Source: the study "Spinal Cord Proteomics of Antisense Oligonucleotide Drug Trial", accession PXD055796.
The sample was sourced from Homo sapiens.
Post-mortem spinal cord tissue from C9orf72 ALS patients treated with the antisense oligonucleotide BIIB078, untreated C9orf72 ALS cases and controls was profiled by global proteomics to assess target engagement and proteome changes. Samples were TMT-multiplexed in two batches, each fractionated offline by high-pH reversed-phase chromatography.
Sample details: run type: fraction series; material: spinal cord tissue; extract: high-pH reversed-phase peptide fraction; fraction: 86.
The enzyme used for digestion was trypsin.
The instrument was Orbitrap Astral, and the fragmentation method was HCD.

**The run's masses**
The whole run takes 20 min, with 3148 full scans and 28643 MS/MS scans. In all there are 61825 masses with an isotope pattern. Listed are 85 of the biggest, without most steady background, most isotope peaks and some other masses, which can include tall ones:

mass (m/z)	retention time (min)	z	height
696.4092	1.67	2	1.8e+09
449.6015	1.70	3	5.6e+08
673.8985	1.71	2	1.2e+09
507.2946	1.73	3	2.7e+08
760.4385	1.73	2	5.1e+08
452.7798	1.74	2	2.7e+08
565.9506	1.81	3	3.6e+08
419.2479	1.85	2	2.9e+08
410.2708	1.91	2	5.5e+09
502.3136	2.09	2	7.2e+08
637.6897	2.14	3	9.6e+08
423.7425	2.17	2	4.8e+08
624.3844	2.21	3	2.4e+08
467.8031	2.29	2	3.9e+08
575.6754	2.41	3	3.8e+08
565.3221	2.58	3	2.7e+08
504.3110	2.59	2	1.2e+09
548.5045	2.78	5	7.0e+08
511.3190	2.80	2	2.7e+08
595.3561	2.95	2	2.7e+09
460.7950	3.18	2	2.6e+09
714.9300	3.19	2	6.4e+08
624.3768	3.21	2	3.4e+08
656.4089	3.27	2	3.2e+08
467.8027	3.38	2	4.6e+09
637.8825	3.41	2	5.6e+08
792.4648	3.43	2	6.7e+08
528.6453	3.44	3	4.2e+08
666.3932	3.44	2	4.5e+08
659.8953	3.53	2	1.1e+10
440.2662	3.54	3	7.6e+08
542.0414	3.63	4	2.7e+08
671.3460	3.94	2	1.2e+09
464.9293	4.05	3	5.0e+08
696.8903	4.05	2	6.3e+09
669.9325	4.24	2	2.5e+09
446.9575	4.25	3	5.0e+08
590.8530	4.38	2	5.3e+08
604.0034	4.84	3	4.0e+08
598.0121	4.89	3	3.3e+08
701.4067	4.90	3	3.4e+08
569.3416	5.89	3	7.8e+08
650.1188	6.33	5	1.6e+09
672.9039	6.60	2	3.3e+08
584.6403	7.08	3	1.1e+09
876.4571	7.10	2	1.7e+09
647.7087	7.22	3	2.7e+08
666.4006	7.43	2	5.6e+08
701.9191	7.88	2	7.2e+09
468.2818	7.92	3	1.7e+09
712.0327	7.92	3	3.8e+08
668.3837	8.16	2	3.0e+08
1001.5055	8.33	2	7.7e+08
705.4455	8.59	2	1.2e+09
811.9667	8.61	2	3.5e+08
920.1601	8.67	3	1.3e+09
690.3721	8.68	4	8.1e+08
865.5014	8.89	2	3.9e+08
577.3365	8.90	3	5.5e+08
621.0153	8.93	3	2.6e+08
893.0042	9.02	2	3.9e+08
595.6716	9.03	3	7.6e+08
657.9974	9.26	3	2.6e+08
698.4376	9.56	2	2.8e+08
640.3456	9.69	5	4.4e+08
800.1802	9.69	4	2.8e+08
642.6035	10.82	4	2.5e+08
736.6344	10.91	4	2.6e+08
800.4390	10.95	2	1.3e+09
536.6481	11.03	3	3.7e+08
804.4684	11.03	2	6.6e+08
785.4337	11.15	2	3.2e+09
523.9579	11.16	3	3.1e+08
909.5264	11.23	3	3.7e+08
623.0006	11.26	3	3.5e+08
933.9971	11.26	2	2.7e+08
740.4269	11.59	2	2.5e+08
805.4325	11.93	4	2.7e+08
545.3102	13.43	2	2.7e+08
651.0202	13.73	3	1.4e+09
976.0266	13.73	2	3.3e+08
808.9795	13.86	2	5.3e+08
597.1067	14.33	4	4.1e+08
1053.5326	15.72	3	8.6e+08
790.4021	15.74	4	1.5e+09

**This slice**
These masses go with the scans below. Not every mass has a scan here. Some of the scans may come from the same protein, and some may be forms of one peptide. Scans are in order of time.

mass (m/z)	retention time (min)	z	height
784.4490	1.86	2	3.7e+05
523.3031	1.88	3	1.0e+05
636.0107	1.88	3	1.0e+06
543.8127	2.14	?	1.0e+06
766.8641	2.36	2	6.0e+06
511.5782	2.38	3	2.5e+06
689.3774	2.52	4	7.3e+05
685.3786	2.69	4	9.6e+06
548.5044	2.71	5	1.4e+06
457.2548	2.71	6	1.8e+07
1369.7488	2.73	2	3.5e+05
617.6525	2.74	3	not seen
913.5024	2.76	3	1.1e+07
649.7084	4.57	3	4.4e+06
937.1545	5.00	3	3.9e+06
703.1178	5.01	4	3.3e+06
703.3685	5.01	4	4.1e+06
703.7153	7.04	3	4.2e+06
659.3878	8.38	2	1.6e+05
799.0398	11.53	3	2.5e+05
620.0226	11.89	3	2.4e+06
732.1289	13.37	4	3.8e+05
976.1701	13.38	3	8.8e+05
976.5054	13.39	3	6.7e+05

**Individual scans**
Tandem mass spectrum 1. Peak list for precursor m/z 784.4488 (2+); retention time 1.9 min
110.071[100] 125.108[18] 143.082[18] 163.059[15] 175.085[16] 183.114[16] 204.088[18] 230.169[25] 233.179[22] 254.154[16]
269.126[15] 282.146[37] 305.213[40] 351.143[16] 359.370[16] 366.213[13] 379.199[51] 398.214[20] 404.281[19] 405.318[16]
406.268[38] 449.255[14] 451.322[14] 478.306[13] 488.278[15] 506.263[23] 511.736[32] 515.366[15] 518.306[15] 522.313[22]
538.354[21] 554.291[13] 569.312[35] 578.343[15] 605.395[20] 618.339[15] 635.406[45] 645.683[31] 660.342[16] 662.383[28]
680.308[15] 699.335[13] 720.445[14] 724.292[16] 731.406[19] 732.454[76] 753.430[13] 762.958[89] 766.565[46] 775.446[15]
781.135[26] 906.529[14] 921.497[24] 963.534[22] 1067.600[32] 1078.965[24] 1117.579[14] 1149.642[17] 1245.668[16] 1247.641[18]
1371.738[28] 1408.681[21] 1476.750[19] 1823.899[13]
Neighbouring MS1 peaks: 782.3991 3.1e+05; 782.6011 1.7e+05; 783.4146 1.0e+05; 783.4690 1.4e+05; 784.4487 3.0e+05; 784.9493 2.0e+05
Potential peptides: {"[TMTpro]-NSVGSSPPSK[TMTpro]": "99%"}
Protein: Leukemia inhibitory factor receptor (LIFR, P42702)
Ion assignments:
* 732.454 = y4
* 635.406 = y3
* 305.213 = intact tag
* 662.383 = b4
* 963.534 = y7
* 538.354 = y2
* 731.406 = b5-H2O
* 1149.642 = y9
* 488.278 = b2-H2O
* 775.446 = precursor-H2O++
* 1117.579 = b9
* 451.322 = y1
* 906.529 = y6

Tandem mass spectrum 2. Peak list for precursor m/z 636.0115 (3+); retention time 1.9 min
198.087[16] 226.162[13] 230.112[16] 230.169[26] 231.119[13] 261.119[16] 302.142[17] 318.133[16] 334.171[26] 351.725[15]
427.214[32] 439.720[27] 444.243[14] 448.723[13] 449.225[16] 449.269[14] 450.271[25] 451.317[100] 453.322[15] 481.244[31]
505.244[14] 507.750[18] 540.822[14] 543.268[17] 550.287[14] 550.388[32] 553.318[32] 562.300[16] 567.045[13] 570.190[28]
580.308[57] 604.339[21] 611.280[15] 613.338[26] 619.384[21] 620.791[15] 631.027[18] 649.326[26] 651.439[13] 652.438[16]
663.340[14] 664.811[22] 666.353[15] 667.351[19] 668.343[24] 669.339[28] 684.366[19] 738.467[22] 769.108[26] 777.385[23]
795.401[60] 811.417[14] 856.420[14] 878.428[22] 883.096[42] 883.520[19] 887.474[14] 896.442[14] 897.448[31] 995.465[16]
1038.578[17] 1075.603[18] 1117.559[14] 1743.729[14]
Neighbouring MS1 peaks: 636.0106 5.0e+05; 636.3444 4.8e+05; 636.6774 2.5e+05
Potential peptides: {"[TMTpro]-GSMSQTQSGSTVK[TMTpro]": "99%"}
Protein: Protease 1 (P15636, Achromobacter lyticus), a common contaminant
Ion assignments:
* 451.317 = y1
* 795.401 = b5
* 580.308 = b3
* 550.388 = y2
* 649.326 = b4-H2O
* 777.385 = b5-H2O
* 878.428 = b6-H2O
* 738.467 = y4
* 667.351 = b4
* 562.300 = b3-H2O
* 896.442 = b6
* 449.269 = b2
* 226.162 = y1++
* 651.439 = y3

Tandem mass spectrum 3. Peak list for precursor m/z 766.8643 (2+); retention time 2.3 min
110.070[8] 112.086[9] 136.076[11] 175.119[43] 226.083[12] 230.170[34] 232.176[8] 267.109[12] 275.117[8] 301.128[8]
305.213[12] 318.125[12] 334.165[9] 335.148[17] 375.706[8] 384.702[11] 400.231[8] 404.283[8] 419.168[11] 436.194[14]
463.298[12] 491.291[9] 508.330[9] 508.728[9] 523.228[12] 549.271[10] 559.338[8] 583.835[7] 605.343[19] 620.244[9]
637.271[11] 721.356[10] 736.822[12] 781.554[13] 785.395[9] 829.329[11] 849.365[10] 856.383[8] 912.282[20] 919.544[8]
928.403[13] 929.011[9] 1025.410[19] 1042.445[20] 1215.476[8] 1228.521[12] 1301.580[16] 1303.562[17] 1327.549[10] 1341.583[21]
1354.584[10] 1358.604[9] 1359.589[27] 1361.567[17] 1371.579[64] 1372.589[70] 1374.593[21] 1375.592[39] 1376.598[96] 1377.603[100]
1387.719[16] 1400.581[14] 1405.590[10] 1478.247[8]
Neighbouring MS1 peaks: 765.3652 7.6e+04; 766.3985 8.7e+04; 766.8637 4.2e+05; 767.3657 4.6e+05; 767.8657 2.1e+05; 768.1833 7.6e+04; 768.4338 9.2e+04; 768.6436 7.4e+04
Potential peptides: {"[TMTpro]-WNYQNSTC[Carbamidomethyl]R": "99%"}
Protein: Protease 1 (P15636, Achromobacter lyticus), a common contaminant
Ion assignments:
* 175.119 = y1
* 1341.583 = b8-NH3
* 1042.445 = y8
* 1025.410 = y8-NH3
* 605.343 = b2
* 335.148 = y2
* 436.194 = y3
* 928.403 = y7
* 318.125 = y2-NH3
* 463.298 = a1
* 305.213 = intact tag
* 523.228 = y4
* 419.168 = y3-NH3
* 637.271 = y5
* 136.076 = immonium Y
* 620.244 = y5-NH3
* 112.086 = immonium R-NH3
* 1358.604 = b8
* 491.291 = b1

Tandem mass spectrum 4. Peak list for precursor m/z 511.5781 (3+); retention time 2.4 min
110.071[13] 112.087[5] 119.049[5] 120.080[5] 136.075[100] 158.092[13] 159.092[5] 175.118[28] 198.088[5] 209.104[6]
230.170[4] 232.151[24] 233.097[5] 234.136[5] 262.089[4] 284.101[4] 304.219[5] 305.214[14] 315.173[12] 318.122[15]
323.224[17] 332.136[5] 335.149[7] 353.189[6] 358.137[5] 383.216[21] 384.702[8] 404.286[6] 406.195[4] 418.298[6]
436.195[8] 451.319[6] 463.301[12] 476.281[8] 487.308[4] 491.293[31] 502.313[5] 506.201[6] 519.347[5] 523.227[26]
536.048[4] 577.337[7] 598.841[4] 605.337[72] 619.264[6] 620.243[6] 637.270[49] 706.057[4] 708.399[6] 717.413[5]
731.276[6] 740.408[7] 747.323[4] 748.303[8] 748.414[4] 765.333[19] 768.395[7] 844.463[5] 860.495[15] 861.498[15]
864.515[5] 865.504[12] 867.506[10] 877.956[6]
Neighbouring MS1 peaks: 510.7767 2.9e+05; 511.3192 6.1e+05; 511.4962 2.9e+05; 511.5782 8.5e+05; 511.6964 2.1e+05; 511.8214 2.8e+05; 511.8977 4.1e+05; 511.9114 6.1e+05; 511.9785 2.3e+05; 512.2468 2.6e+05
Same neutral mass as scan 3, in a different charge state and at about the same time. Recurring here: scan 3's b1, b2, y1, y2, y3, y4 and y5.
Potential peptides: {"[TMTpro]-WNYQNSTC[Carbamidomethyl]R": "99%"}
Protein: Protease 1 (P15636, Achromobacter lyticus), a common contaminant
Ion assignments:
* 136.075 = immonium Y
* 605.337 = b2
* 637.270 = y5
* 491.293 = b1
* 175.118 = y1
* 523.227 = y4
* 765.333 = y6
* 318.122 = y2-NH3
* 305.214 = intact tag
* 158.092 = y1-NH3
* 463.301 = a1
* 748.303 = y6-NH3
* 436.195 = y3
* 577.337 = a2
* 768.395 = b3
* 740.408 = a3
* 335.149 = y2
* 619.264 = y5-H2O
* 620.243 = y5-NH3
* 506.201 = y4-NH3
* 159.092 = immonium W
* 112.087 = immonium R-NH3
* 747.323 = y6-H2O

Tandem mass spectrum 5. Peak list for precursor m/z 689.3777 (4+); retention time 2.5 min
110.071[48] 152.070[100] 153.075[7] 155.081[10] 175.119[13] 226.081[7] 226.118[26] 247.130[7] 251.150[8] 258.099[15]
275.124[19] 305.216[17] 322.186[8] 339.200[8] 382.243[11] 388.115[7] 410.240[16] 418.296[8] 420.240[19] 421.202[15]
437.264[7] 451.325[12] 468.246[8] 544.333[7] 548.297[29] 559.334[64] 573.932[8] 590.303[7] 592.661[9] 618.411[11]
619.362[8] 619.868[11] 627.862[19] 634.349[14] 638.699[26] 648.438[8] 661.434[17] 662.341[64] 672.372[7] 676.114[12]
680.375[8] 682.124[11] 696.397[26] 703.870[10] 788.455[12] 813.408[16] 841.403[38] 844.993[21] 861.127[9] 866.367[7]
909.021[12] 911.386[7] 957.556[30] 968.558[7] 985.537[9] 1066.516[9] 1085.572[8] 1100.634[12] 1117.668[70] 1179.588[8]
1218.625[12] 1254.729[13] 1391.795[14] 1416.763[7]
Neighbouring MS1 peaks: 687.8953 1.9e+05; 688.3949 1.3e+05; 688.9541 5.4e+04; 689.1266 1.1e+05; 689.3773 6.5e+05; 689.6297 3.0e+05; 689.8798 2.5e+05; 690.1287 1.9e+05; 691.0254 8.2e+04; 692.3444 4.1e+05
Potential peptides: unassigned

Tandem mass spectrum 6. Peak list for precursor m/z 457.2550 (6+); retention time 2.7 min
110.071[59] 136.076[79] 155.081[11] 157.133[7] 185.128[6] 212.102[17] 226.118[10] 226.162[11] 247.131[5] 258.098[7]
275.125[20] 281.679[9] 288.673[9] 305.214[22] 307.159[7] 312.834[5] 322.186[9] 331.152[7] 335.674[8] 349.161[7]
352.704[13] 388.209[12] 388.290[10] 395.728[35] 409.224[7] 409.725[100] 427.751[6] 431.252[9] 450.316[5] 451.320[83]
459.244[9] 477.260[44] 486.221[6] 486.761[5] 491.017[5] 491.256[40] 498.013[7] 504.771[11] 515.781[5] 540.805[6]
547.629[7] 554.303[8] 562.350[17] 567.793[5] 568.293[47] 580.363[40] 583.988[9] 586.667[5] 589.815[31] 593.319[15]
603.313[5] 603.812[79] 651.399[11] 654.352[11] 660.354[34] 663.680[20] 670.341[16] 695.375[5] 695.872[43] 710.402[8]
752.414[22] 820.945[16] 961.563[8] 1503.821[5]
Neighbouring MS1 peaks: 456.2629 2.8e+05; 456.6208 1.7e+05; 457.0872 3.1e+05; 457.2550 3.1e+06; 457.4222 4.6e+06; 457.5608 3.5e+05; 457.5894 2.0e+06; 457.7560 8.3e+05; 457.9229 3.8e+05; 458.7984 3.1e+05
Potential peptides: {"[TMTpro]-RDQNYPGAIAIHHPNVAEK[TMTpro]": "99%"}
Protein: Protease 1 (P15636, Achromobacter lyticus), a common contaminant
Ion assignments:
* 409.725 = b4++
* 451.320 = y1
* 603.812 = b8++
* 136.076 = immonium Y
* 110.071 = immonium H
* 568.293 = b7++
* 695.872 = b10++
* 580.363 = y2
* 491.256 = b5++
* 660.354 = b9++
* 305.214 = intact tag
* 752.414 = b11++
* 275.125 = int. HH
* 663.680 = b15+++
* 212.102 = int. PN
* 562.350 = y2-H2O
* 820.945 = b12++
* 593.319 = b13+++
* 352.704 = b3++
* 388.209 = int. IHH
* 651.399 = y3
* 155.081 = int. PG
* 226.162 = y1++
* 226.118 = int. PGA
* 459.244 = int. AIHH
* 281.679 = y2-H2O++
* 288.673 = b2++
* 322.186 = int. AIH
* 961.563 = y6
* 710.402 = y10++
* 547.629 = b12+++
* 157.133 = int. AI-CO
* 349.161 = int. HPN
* 486.221 = int. HHPN
* 185.128 = int. AI
* 540.805 = y7-H2O++
* 1503.821 = b11
* 586.667 = y14+++
* 247.131 = int. HH-CO

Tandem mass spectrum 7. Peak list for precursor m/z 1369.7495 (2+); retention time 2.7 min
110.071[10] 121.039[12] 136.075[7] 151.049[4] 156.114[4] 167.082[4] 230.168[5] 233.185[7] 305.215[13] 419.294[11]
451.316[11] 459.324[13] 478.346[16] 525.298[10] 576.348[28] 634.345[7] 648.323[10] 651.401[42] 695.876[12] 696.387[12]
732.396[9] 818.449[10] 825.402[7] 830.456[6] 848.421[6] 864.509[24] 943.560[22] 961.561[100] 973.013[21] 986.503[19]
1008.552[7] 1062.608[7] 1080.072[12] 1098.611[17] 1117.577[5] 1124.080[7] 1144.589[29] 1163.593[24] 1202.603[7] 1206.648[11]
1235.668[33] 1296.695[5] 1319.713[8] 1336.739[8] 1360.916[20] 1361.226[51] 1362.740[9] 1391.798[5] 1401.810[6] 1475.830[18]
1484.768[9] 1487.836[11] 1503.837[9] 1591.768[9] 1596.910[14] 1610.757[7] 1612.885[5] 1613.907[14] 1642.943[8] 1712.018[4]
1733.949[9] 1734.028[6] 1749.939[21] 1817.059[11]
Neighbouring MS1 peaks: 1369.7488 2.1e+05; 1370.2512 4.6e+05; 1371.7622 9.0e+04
The same neutral mass as scan 6, in a different charge state and at about the same time. Recurring here: scan 6's b10++, b11, y1, y3 and y6.
Potential peptides: {"[TMTpro]-RDQNYPGAIAIHHPNVAEK[TMTpro]": "99%"}
Protein: Protease 1 (P15636, Achromobacter lyticus), a common contaminant
Ion assignments:
* 961.561 = y6
* 1361.226 = precursor-NH3++
* 651.401 = y3
* 1235.668 = y8
* 1144.589 = b18++
* 576.348 = b2
* 864.509 = y5
* 943.560 = y6-H2O
* 986.503 = b15-NH3++
* 1475.830 = a11
* 1098.611 = y7
* 305.215 = intact tag
* 1080.072 = b17++
* 695.876 = b10++
* 451.316 = y1
* 110.071 = immonium H
* 818.449 = b4
* 1503.837 = b11
* 1319.713 = b9
* 1642.943 = y13-H2O
* 136.075 = immonium Y
* 1401.810 = y10-H2O
* 1117.577 = b7-H2O

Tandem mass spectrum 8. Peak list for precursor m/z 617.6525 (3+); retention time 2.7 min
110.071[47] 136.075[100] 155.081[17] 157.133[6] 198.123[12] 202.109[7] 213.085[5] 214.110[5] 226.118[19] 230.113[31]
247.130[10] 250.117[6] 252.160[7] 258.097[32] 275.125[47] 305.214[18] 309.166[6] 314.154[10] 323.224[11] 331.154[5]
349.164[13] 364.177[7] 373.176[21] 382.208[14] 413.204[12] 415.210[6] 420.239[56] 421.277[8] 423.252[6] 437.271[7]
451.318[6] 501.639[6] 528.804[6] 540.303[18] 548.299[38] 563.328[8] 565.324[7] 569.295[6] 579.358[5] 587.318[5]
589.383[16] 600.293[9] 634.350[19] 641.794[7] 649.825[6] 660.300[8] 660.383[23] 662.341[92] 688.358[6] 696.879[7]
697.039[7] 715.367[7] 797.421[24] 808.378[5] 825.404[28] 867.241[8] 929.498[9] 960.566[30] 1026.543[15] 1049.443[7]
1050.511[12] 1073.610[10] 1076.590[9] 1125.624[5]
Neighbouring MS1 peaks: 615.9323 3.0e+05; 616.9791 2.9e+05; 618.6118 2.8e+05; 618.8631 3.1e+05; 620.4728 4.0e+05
Potential peptides: {"[TMTpro]-DQNYPGAIAIHHPN": "99%"}
Protein: Protease 1 (P15636, Achromobacter lyticus), a common contaminant
Ion assignments:
* 136.075 = immonium Y
* 662.341 = b3
* 420.239 = b1
* 275.125 = int. HH
* 110.071 = immonium H
* 548.299 = b2
* 230.113 = y2
* 825.404 = b4
* 634.350 = a3
* 226.118 = int. PGA
* 305.214 = intact tag
* 155.081 = int. PG
* 1026.543 = y10
* 349.164 = y3-H2O
* 1050.511 = b7
* 247.130 = int. HH-CO
* 600.293 = y5-NH3
* 929.498 = y9
* 688.358 = y6
* 213.085 = y2-NH3
* 808.378 = b4-NH3

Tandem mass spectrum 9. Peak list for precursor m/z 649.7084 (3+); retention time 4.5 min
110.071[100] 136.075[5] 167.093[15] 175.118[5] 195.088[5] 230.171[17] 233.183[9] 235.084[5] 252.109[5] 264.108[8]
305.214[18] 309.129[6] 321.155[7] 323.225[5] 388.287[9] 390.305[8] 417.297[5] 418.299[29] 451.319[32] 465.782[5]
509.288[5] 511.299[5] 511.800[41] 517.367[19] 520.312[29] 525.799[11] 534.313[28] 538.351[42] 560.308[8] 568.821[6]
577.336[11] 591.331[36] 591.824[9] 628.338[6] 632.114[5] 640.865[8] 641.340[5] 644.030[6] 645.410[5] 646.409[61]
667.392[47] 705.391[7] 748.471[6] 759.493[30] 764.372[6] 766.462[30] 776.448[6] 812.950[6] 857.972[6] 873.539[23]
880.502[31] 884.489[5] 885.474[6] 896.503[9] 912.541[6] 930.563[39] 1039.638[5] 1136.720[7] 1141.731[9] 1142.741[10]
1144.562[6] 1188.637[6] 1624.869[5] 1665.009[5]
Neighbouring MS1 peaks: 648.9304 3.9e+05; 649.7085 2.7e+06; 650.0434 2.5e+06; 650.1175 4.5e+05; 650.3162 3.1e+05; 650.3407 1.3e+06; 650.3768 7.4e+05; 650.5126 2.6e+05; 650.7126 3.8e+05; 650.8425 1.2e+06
Potential peptides: {"[TMTpro]-LVEINGHNVESK[TMTpro]": "99%"}
Protein: Unconventional myosin-XVIIIa (MYO18A, Q92614)
Ion assignments:
* 110.071 = immonium H
* 646.409 = b3
* 667.392 = y3
* 538.351 = y2
* 930.563 = b6
* 591.331 = b8++
* 451.319 = y1
* 880.502 = y5
* 759.493 = b4
* 766.462 = y4
* 418.299 = b1
* 534.313 = b7++
* 873.539 = b5
* 517.367 = b2
* 305.214 = intact tag
* 167.093 = int. GH-CO
* 525.799 = b7-NH3++
* 390.305 = a1
* 640.865 = b9++
* 705.391 = b10++
* 912.541 = b6-H2O
* 1188.637 = y8
* 309.129 = int. NGH
* 644.030 = precursor-NH3+++
* 195.088 = int. GH
* 509.288 = y6++
* 252.109 = int. HN

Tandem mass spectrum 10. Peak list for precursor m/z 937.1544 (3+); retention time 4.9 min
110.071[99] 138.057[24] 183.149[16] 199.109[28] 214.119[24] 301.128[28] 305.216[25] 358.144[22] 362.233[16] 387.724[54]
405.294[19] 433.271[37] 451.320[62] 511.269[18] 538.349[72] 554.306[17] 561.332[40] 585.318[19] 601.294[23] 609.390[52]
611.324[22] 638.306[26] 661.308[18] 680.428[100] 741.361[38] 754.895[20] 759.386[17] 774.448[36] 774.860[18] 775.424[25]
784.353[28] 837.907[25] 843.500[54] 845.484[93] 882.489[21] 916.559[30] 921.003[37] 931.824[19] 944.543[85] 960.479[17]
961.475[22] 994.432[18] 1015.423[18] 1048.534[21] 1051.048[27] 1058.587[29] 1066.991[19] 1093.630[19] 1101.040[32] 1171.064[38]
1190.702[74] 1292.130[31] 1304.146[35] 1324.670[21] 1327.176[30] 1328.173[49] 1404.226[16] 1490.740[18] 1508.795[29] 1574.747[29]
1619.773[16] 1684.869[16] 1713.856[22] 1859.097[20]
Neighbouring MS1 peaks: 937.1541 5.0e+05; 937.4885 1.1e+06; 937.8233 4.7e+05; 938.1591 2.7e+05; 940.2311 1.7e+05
Potential peptides: {"[TMTpro]-GAQVNAVNQN[Deamidated]GC[Carbamidomethyl]TPLHYAASK[TMTpro]": "98%"}
Protein: 26S proteasome non-ATPase regulatory subunit 10 (PSMD10, O75832)
Ion assignments:
* 680.428 = y4
* 110.071 = immonium H
* 845.484 = b6
* 944.543 = b7
* 1190.702 = y8
* 538.349 = y2
* 451.320 = y1
* 843.500 = y5
* 609.390 = y3
* 561.332 = b3
* 1171.064 = b20-H2O++
* 433.271 = b2
* 774.448 = b5
* 1101.040 = b18++
* 916.559 = a7
* 1058.587 = b8
* 1508.795 = y11
* 301.128 = int. HY
* 199.109 = int. TP
* 305.216 = intact tag
* 214.119 = int. VN
* 754.895 = y11++
* 1093.630 = y7
* 511.269 = int. PLHY
* 362.233 = b1
* 1619.773 = b13

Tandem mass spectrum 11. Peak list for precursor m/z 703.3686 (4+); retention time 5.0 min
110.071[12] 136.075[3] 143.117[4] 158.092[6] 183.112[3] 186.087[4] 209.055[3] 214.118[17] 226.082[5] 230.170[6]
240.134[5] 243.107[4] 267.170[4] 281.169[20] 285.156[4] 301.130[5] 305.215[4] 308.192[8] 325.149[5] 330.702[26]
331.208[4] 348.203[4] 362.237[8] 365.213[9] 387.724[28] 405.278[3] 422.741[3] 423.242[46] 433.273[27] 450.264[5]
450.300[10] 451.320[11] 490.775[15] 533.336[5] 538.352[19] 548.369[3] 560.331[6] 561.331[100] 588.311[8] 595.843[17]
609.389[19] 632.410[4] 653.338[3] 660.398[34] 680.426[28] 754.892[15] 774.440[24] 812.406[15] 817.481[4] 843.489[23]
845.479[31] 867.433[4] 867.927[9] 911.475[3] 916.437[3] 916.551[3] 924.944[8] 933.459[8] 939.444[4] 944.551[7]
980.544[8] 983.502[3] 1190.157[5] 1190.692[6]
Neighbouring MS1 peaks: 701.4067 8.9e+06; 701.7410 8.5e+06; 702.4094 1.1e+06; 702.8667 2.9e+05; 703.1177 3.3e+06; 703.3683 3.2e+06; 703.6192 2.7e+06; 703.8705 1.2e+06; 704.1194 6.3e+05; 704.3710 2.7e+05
Potential peptides: {"[TMTpro]-GAQVNAVNQN[Deamidated]GC[Carbamidomethyl]TPLHYAASK[TMTpro] at M+1": "85%"}
Protein: 26S proteasome non-ATPase regulatory subunit 10 (PSMD10, O75832)
Ion assignments:
* 561.331 = b3
* 660.398 = b4
* 845.479 = b6
* 680.426 = y4
* 433.273 = b2
* 774.440 = b5
* 843.489 = y5
* 538.352 = y2
* 609.389 = y3
* 214.118 = int. VN
* 595.843 = y8++
* 754.892 = y11++
* 812.406 = y12++
* 490.775 = y6++
* 110.071 = immonium H
* 451.320 = y1
* 365.213 = y7+++
* 867.927 = y13-NH3++
* 933.459 = y14++
* 924.944 = y14-NH3++
* 980.544 = y6
* 362.237 = b1
* 944.551 = b7
* 1190.692 = y8
* 158.092 = int. NA-CO
* 533.336 = a3
* 301.130 = int. HY
* 186.087 = int. NA
* 817.481 = a6
* 867.433 = y13-H2O++
* 348.203 = int. PLH
* 243.107 = int. NQ
* 305.215 = intact tag
* 285.156 = int. VNA
* 916.551 = a7
* 405.278 = a2
* 136.075 = immonium Y
* 653.338 = int. PLHYAA

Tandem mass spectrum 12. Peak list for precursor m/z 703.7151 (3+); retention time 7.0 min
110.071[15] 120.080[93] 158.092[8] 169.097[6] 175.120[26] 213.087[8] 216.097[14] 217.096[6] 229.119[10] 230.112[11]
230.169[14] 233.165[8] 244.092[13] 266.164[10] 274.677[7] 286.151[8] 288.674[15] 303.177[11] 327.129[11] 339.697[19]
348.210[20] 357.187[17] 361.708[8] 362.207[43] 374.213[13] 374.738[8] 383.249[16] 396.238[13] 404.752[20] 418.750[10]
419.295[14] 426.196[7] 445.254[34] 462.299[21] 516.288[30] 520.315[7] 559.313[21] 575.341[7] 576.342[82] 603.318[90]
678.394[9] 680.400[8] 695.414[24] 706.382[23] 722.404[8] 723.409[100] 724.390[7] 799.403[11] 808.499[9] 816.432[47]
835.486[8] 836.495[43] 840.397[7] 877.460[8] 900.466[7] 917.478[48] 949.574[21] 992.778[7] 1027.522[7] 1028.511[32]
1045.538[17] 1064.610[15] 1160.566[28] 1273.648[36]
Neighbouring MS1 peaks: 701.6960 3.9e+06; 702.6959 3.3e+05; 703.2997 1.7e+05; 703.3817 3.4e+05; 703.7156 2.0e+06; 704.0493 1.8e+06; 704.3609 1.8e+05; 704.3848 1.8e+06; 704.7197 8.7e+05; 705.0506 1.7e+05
Potential peptides: {"[TMTpro]-R[Deamidated]NFILDQTNVSAAAQR": "90%"}
Protein: Heterogeneous nuclear ribonucleoprotein U (HNRNPU, Q00839)
Ion assignments:
* 723.409 = b3
* 120.080 = immonium F
* 603.318 = y6
* 576.342 = b2
* 917.478 = y9
* 816.432 = y8
* 836.495 = b4
* 362.207 = b3++
* 1273.648 = y12
* 445.254 = y4
* 1028.511 = y10-NH3
* 516.288 = y5
* 1160.566 = y11
* 175.120 = y1
* 695.414 = a3
* 706.382 = b3-NH3
* 462.299 = b1
* 559.313 = b2-NH3
* 949.574 = b5
* 1045.538 = y10
* 357.187 = y3-NH3
* 1064.610 = b6
* 288.674 = b2++
* 216.097 = int. TN
* 374.213 = y3
* 244.092 = int. DQ
* 303.177 = y2
* 799.403 = y8-NH3
* 230.112 = int. QT
* 418.750 = b4++
* 229.119 = int. LD
* 808.499 = a4
* 158.092 = y1-NH3
* 286.151 = y2-NH3
* 1027.522 = y10-H2O

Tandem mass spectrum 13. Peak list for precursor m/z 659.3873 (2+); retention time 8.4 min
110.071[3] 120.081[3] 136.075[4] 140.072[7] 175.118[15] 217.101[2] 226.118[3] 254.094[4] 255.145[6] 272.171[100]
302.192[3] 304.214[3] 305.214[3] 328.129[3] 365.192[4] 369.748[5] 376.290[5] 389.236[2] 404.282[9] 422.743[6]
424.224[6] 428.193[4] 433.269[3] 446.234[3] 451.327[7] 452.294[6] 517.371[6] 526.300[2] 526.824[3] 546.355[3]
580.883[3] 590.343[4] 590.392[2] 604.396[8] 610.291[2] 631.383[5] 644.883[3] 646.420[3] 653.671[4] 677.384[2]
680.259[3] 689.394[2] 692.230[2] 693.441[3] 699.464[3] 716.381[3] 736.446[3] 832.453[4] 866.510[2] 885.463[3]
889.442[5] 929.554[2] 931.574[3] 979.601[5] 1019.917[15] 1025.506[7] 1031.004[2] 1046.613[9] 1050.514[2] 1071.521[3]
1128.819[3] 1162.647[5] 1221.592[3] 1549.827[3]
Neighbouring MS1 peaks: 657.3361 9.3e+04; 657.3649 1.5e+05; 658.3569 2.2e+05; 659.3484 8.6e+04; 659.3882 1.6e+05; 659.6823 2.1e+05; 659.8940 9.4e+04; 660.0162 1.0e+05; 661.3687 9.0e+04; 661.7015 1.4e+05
Potential peptides: {"[TMTpro]-VLSLVDDPR": "65%"}
Protein: Large ribosomal subunit protein mL37 (MRPL37, Q9BZE1), if the peptide is right
Ion assignments:
* 272.171 = y2
* 175.118 = y1
* 1046.613 = b7
* 404.282 = b1
* 604.396 = b3
* 517.371 = b2
* 255.145 = y2-NH3
* 376.290 = a1
* 931.574 = b6
* 699.464 = b4-H2O
* 305.214 = intact tag

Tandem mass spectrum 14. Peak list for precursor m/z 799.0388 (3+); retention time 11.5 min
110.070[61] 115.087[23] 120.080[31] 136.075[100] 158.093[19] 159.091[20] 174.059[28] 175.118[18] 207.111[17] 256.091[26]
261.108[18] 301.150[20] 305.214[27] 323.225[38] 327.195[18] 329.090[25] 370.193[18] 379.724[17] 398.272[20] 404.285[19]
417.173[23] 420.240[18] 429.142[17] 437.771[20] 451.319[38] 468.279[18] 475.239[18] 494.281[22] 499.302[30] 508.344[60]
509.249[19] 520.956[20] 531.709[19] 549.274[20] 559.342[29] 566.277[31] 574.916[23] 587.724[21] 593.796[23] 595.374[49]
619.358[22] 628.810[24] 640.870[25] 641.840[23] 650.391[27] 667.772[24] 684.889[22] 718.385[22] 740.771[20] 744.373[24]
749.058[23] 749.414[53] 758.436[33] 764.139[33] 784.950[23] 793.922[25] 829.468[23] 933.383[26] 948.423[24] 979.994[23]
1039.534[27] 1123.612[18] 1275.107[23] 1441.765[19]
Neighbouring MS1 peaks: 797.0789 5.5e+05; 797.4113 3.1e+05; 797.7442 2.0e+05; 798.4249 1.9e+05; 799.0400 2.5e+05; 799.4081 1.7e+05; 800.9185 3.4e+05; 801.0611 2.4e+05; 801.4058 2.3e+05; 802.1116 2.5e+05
Potential peptides: {"[Acetyl]-MEGC[Carbamidomethyl]VSNLM[Oxidation]VC[Carbamidomethyl]NLAYSGK[TMTpro]": "90%"}
Protein: 26S proteasome non-ATPase regulatory subunit 10 (PSMD10, O75832)
Ion assignments:
* 136.075 = immonium Y
* 508.344 = y2
* 595.374 = y3
* 451.319 = y1
* 758.436 = y4
* 174.059 = b1
* 305.214 = intact tag
* 933.383 = b8
* 829.468 = y5
* 301.150 = int. VSN
* 379.724 = y4++

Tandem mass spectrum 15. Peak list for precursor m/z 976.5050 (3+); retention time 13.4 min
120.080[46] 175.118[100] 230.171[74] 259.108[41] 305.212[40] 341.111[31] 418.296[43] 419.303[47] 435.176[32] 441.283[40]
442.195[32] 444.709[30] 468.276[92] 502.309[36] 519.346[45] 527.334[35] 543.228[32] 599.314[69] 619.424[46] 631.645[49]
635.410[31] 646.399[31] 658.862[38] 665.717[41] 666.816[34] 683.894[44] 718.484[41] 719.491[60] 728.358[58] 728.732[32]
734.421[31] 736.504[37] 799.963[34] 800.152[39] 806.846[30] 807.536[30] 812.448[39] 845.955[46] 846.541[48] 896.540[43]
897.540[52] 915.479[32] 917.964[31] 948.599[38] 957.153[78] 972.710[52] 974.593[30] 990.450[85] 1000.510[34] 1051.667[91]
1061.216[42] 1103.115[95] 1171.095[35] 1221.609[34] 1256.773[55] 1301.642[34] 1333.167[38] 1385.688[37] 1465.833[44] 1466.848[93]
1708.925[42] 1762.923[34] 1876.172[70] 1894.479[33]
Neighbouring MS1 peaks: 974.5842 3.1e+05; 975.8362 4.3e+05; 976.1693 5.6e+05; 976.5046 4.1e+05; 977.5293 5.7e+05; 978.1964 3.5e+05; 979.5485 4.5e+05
Potential peptides: {"[TMTpro]-YMEFDLNNEGEIDLMSLK[TMTpro]R at M+2": "98%"}
Protein: Allograft inflammatory factor 1-like (AIF1L, Q9BQI0)
Ion assignments:
* 175.118 = y1
* 1466.848 = y10 M+1
* 468.276 = b1
* 1051.667 = y6
* 990.450 = b5
* 599.314 = b2
* 728.358 = b3
* 120.080 = immonium F
* 845.955 = y12-H2O++
* 1465.833 = y10
* 1708.925 = y12
* 305.212 = intact tag
* 807.536 = y4

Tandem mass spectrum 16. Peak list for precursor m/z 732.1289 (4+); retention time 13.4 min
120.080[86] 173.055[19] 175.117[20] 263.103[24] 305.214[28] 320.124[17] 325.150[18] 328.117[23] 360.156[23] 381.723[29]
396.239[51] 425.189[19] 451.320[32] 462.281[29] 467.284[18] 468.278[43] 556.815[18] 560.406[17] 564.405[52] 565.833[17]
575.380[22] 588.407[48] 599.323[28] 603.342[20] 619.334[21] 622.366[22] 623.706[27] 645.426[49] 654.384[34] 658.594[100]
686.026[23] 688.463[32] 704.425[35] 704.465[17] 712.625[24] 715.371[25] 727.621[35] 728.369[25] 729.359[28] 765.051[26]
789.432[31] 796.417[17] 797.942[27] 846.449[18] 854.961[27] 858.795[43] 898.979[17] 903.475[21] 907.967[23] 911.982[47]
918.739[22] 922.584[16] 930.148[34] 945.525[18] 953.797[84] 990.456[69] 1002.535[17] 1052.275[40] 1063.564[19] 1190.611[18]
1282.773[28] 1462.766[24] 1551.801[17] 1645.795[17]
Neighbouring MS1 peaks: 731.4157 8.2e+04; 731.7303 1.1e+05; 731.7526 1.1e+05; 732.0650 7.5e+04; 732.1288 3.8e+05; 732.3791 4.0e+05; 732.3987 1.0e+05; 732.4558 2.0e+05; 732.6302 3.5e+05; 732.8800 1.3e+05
Potential peptides: {"[TMTpro]-YMEFDLNNEGEIDLMSLK[TMTpro]R": "90%"}
Protein: Allograft inflammatory factor 1-like (AIF1L, Q9BQI0)
Ion assignments:
* 120.080 = immonium F
* 990.456 = b5
* 911.982 = y13++
* 468.278 = b1
* 727.621 = precursor-H2O++++
* 789.432 = y11-NH3++
* 305.214 = intact tag
* 599.323 = b2
* 797.942 = y11++
* 854.961 = y12++
* 728.369 = b3
* 360.156 = int. DLM
* 903.475 = y13-NH3++
* 175.117 = y1
* 846.449 = y12-NH3++

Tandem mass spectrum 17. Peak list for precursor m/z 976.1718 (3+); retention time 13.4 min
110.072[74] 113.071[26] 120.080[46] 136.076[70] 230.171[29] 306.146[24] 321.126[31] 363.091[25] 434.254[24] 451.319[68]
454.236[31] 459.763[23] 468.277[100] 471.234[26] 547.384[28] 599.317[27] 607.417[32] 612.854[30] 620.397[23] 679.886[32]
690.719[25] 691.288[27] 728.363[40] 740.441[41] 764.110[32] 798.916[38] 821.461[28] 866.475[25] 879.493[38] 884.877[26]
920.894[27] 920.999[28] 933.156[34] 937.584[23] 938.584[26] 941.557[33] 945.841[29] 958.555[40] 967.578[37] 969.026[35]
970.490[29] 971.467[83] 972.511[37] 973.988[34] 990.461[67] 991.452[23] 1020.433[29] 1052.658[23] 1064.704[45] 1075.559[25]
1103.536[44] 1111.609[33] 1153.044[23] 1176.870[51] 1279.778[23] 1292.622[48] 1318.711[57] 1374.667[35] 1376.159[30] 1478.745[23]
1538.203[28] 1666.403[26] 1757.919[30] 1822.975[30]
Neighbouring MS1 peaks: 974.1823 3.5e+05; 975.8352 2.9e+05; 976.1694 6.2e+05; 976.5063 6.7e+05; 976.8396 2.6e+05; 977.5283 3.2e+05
Potential peptides: {"[TMTpro]-YMEFDLNNEGEIDLMSLK[TMTpro]R at M+1": "80%"}
Protein: Allograft inflammatory factor 1-like (AIF1L, Q9BQI0), if the peptide is right
Ion assignments:
* 468.277 = b1
* 136.076 = immonium Y
* 990.461 = b5
* 120.080 = immonium F
* 1103.536 = b6
* 728.363 = b3
* 607.417 = y2
* 1822.975 = y13
* 599.317 = b2
* 938.584 = y5
* 1279.778 = y8

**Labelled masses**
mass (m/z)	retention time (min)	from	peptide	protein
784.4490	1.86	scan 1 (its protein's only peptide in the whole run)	[TMTpro]-NSVGSSPPSK[TMTpro]	LIFR (rests on one peptide)
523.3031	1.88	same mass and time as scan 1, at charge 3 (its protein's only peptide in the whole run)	[TMTpro]-NSVGSSPPSK[TMTpro]	LIFR (rests on one peptide)
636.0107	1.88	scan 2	[TMTpro]-GSMSQTQSGSTVK[TMTpro]	Protease 1 (P15636) of Achromobacter lyticus, a contaminant
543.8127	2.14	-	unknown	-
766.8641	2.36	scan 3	[TMTpro]-WNYQNSTC[Carbamidomethyl]R	Protease 1 (P15636) of Achromobacter lyticus, a contaminant
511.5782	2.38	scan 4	[TMTpro]-WNYQNSTC[Carbamidomethyl]R	Protease 1 (P15636) of Achromobacter lyticus, a contaminant
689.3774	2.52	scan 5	unknown	-
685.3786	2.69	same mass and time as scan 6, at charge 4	[TMTpro]-RDQNYPGAIAIHHPNVAEK[TMTpro]	Protease 1 (P15636) of Achromobacter lyticus, a contaminant
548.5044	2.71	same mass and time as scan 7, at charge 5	[TMTpro]-RDQNYPGAIAIHHPNVAEK[TMTpro]	Protease 1 (P15636) of Achromobacter lyticus, a contaminant
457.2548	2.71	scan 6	[TMTpro]-RDQNYPGAIAIHHPNVAEK[TMTpro]	Protease 1 (P15636) of Achromobacter lyticus, a contaminant
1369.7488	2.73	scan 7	[TMTpro]-RDQNYPGAIAIHHPNVAEK[TMTpro]	Protease 1 (P15636) of Achromobacter lyticus, a contaminant
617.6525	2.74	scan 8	[TMTpro]-DQNYPGAIAIHHPN	Protease 1 (P15636) of Achromobacter lyticus, a contaminant
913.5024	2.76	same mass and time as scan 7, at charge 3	[TMTpro]-RDQNYPGAIAIHHPNVAEK[TMTpro]	Protease 1 (P15636) of Achromobacter lyticus, a contaminant
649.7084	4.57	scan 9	[TMTpro]-LVEINGHNVESK[TMTpro]	MYO18A
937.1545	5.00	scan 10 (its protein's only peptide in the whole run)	[TMTpro]-GAQVNAVNQN[Deamidated]GC[Carbamidomethyl]TPLHYAASK[TMTpro]	PSMD10 (rests on one peptide)
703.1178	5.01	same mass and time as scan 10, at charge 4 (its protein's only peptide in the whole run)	[TMTpro]-GAQVNAVNQN[Deamidated]GC[Carbamidomethyl]TPLHYAASK[TMTpro]	PSMD10 (rests on one peptide)
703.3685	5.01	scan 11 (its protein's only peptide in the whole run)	[TMTpro]-GAQVNAVNQN[Deamidated]GC[Carbamidomethyl]TPLHYAASK[TMTpro] at M+1	PSMD10 (rests on one peptide)
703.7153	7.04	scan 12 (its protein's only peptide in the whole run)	[TMTpro]-R[Deamidated]NFILDQTNVSAAAQR	HNRNPU (rests on one peptide)
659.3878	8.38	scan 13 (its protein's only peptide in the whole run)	[TMTpro]-VLSLVDDPR (uncertain)	MRPL37, if the peptide is right (rests on one peptide)
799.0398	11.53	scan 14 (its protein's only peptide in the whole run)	[Acetyl]-MEGC[Carbamidomethyl]VSNLM[Oxidation]VC[Carbamidomethyl]NLAYSGK[TMTpro]	PSMD10 (rests on one peptide)
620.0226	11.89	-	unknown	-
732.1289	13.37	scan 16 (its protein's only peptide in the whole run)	[TMTpro]-YMEFDLNNEGEIDLMSLK[TMTpro]R	AIF1L (rests on one peptide)
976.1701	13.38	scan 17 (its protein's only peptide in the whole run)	[TMTpro]-YMEFDLNNEGEIDLMSLK[TMTpro]R at M+1 (uncertain)	AIF1L, if the peptide is right (rests on one peptide)
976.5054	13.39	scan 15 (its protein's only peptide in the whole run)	[TMTpro]-YMEFDLNNEGEIDLMSLK[TMTpro]R at M+2	AIF1L (rests on one peptide)

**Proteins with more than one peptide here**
- Scans 2, 3, 4, 6, 7 and 8: 4 peptides of Protease 1 (P15636, Achromobacter lyticus), a common contaminant. These scans cover residues 278-286, 299-311 and 342-360 of its 653 residues.
- Scans 10, 11 and 14: 2 peptides of 26S proteasome non-ATPase regulatory subunit 10 (PSMD10, O75832). These scans cover residues 1-18 and 96-116 of its 226 residues.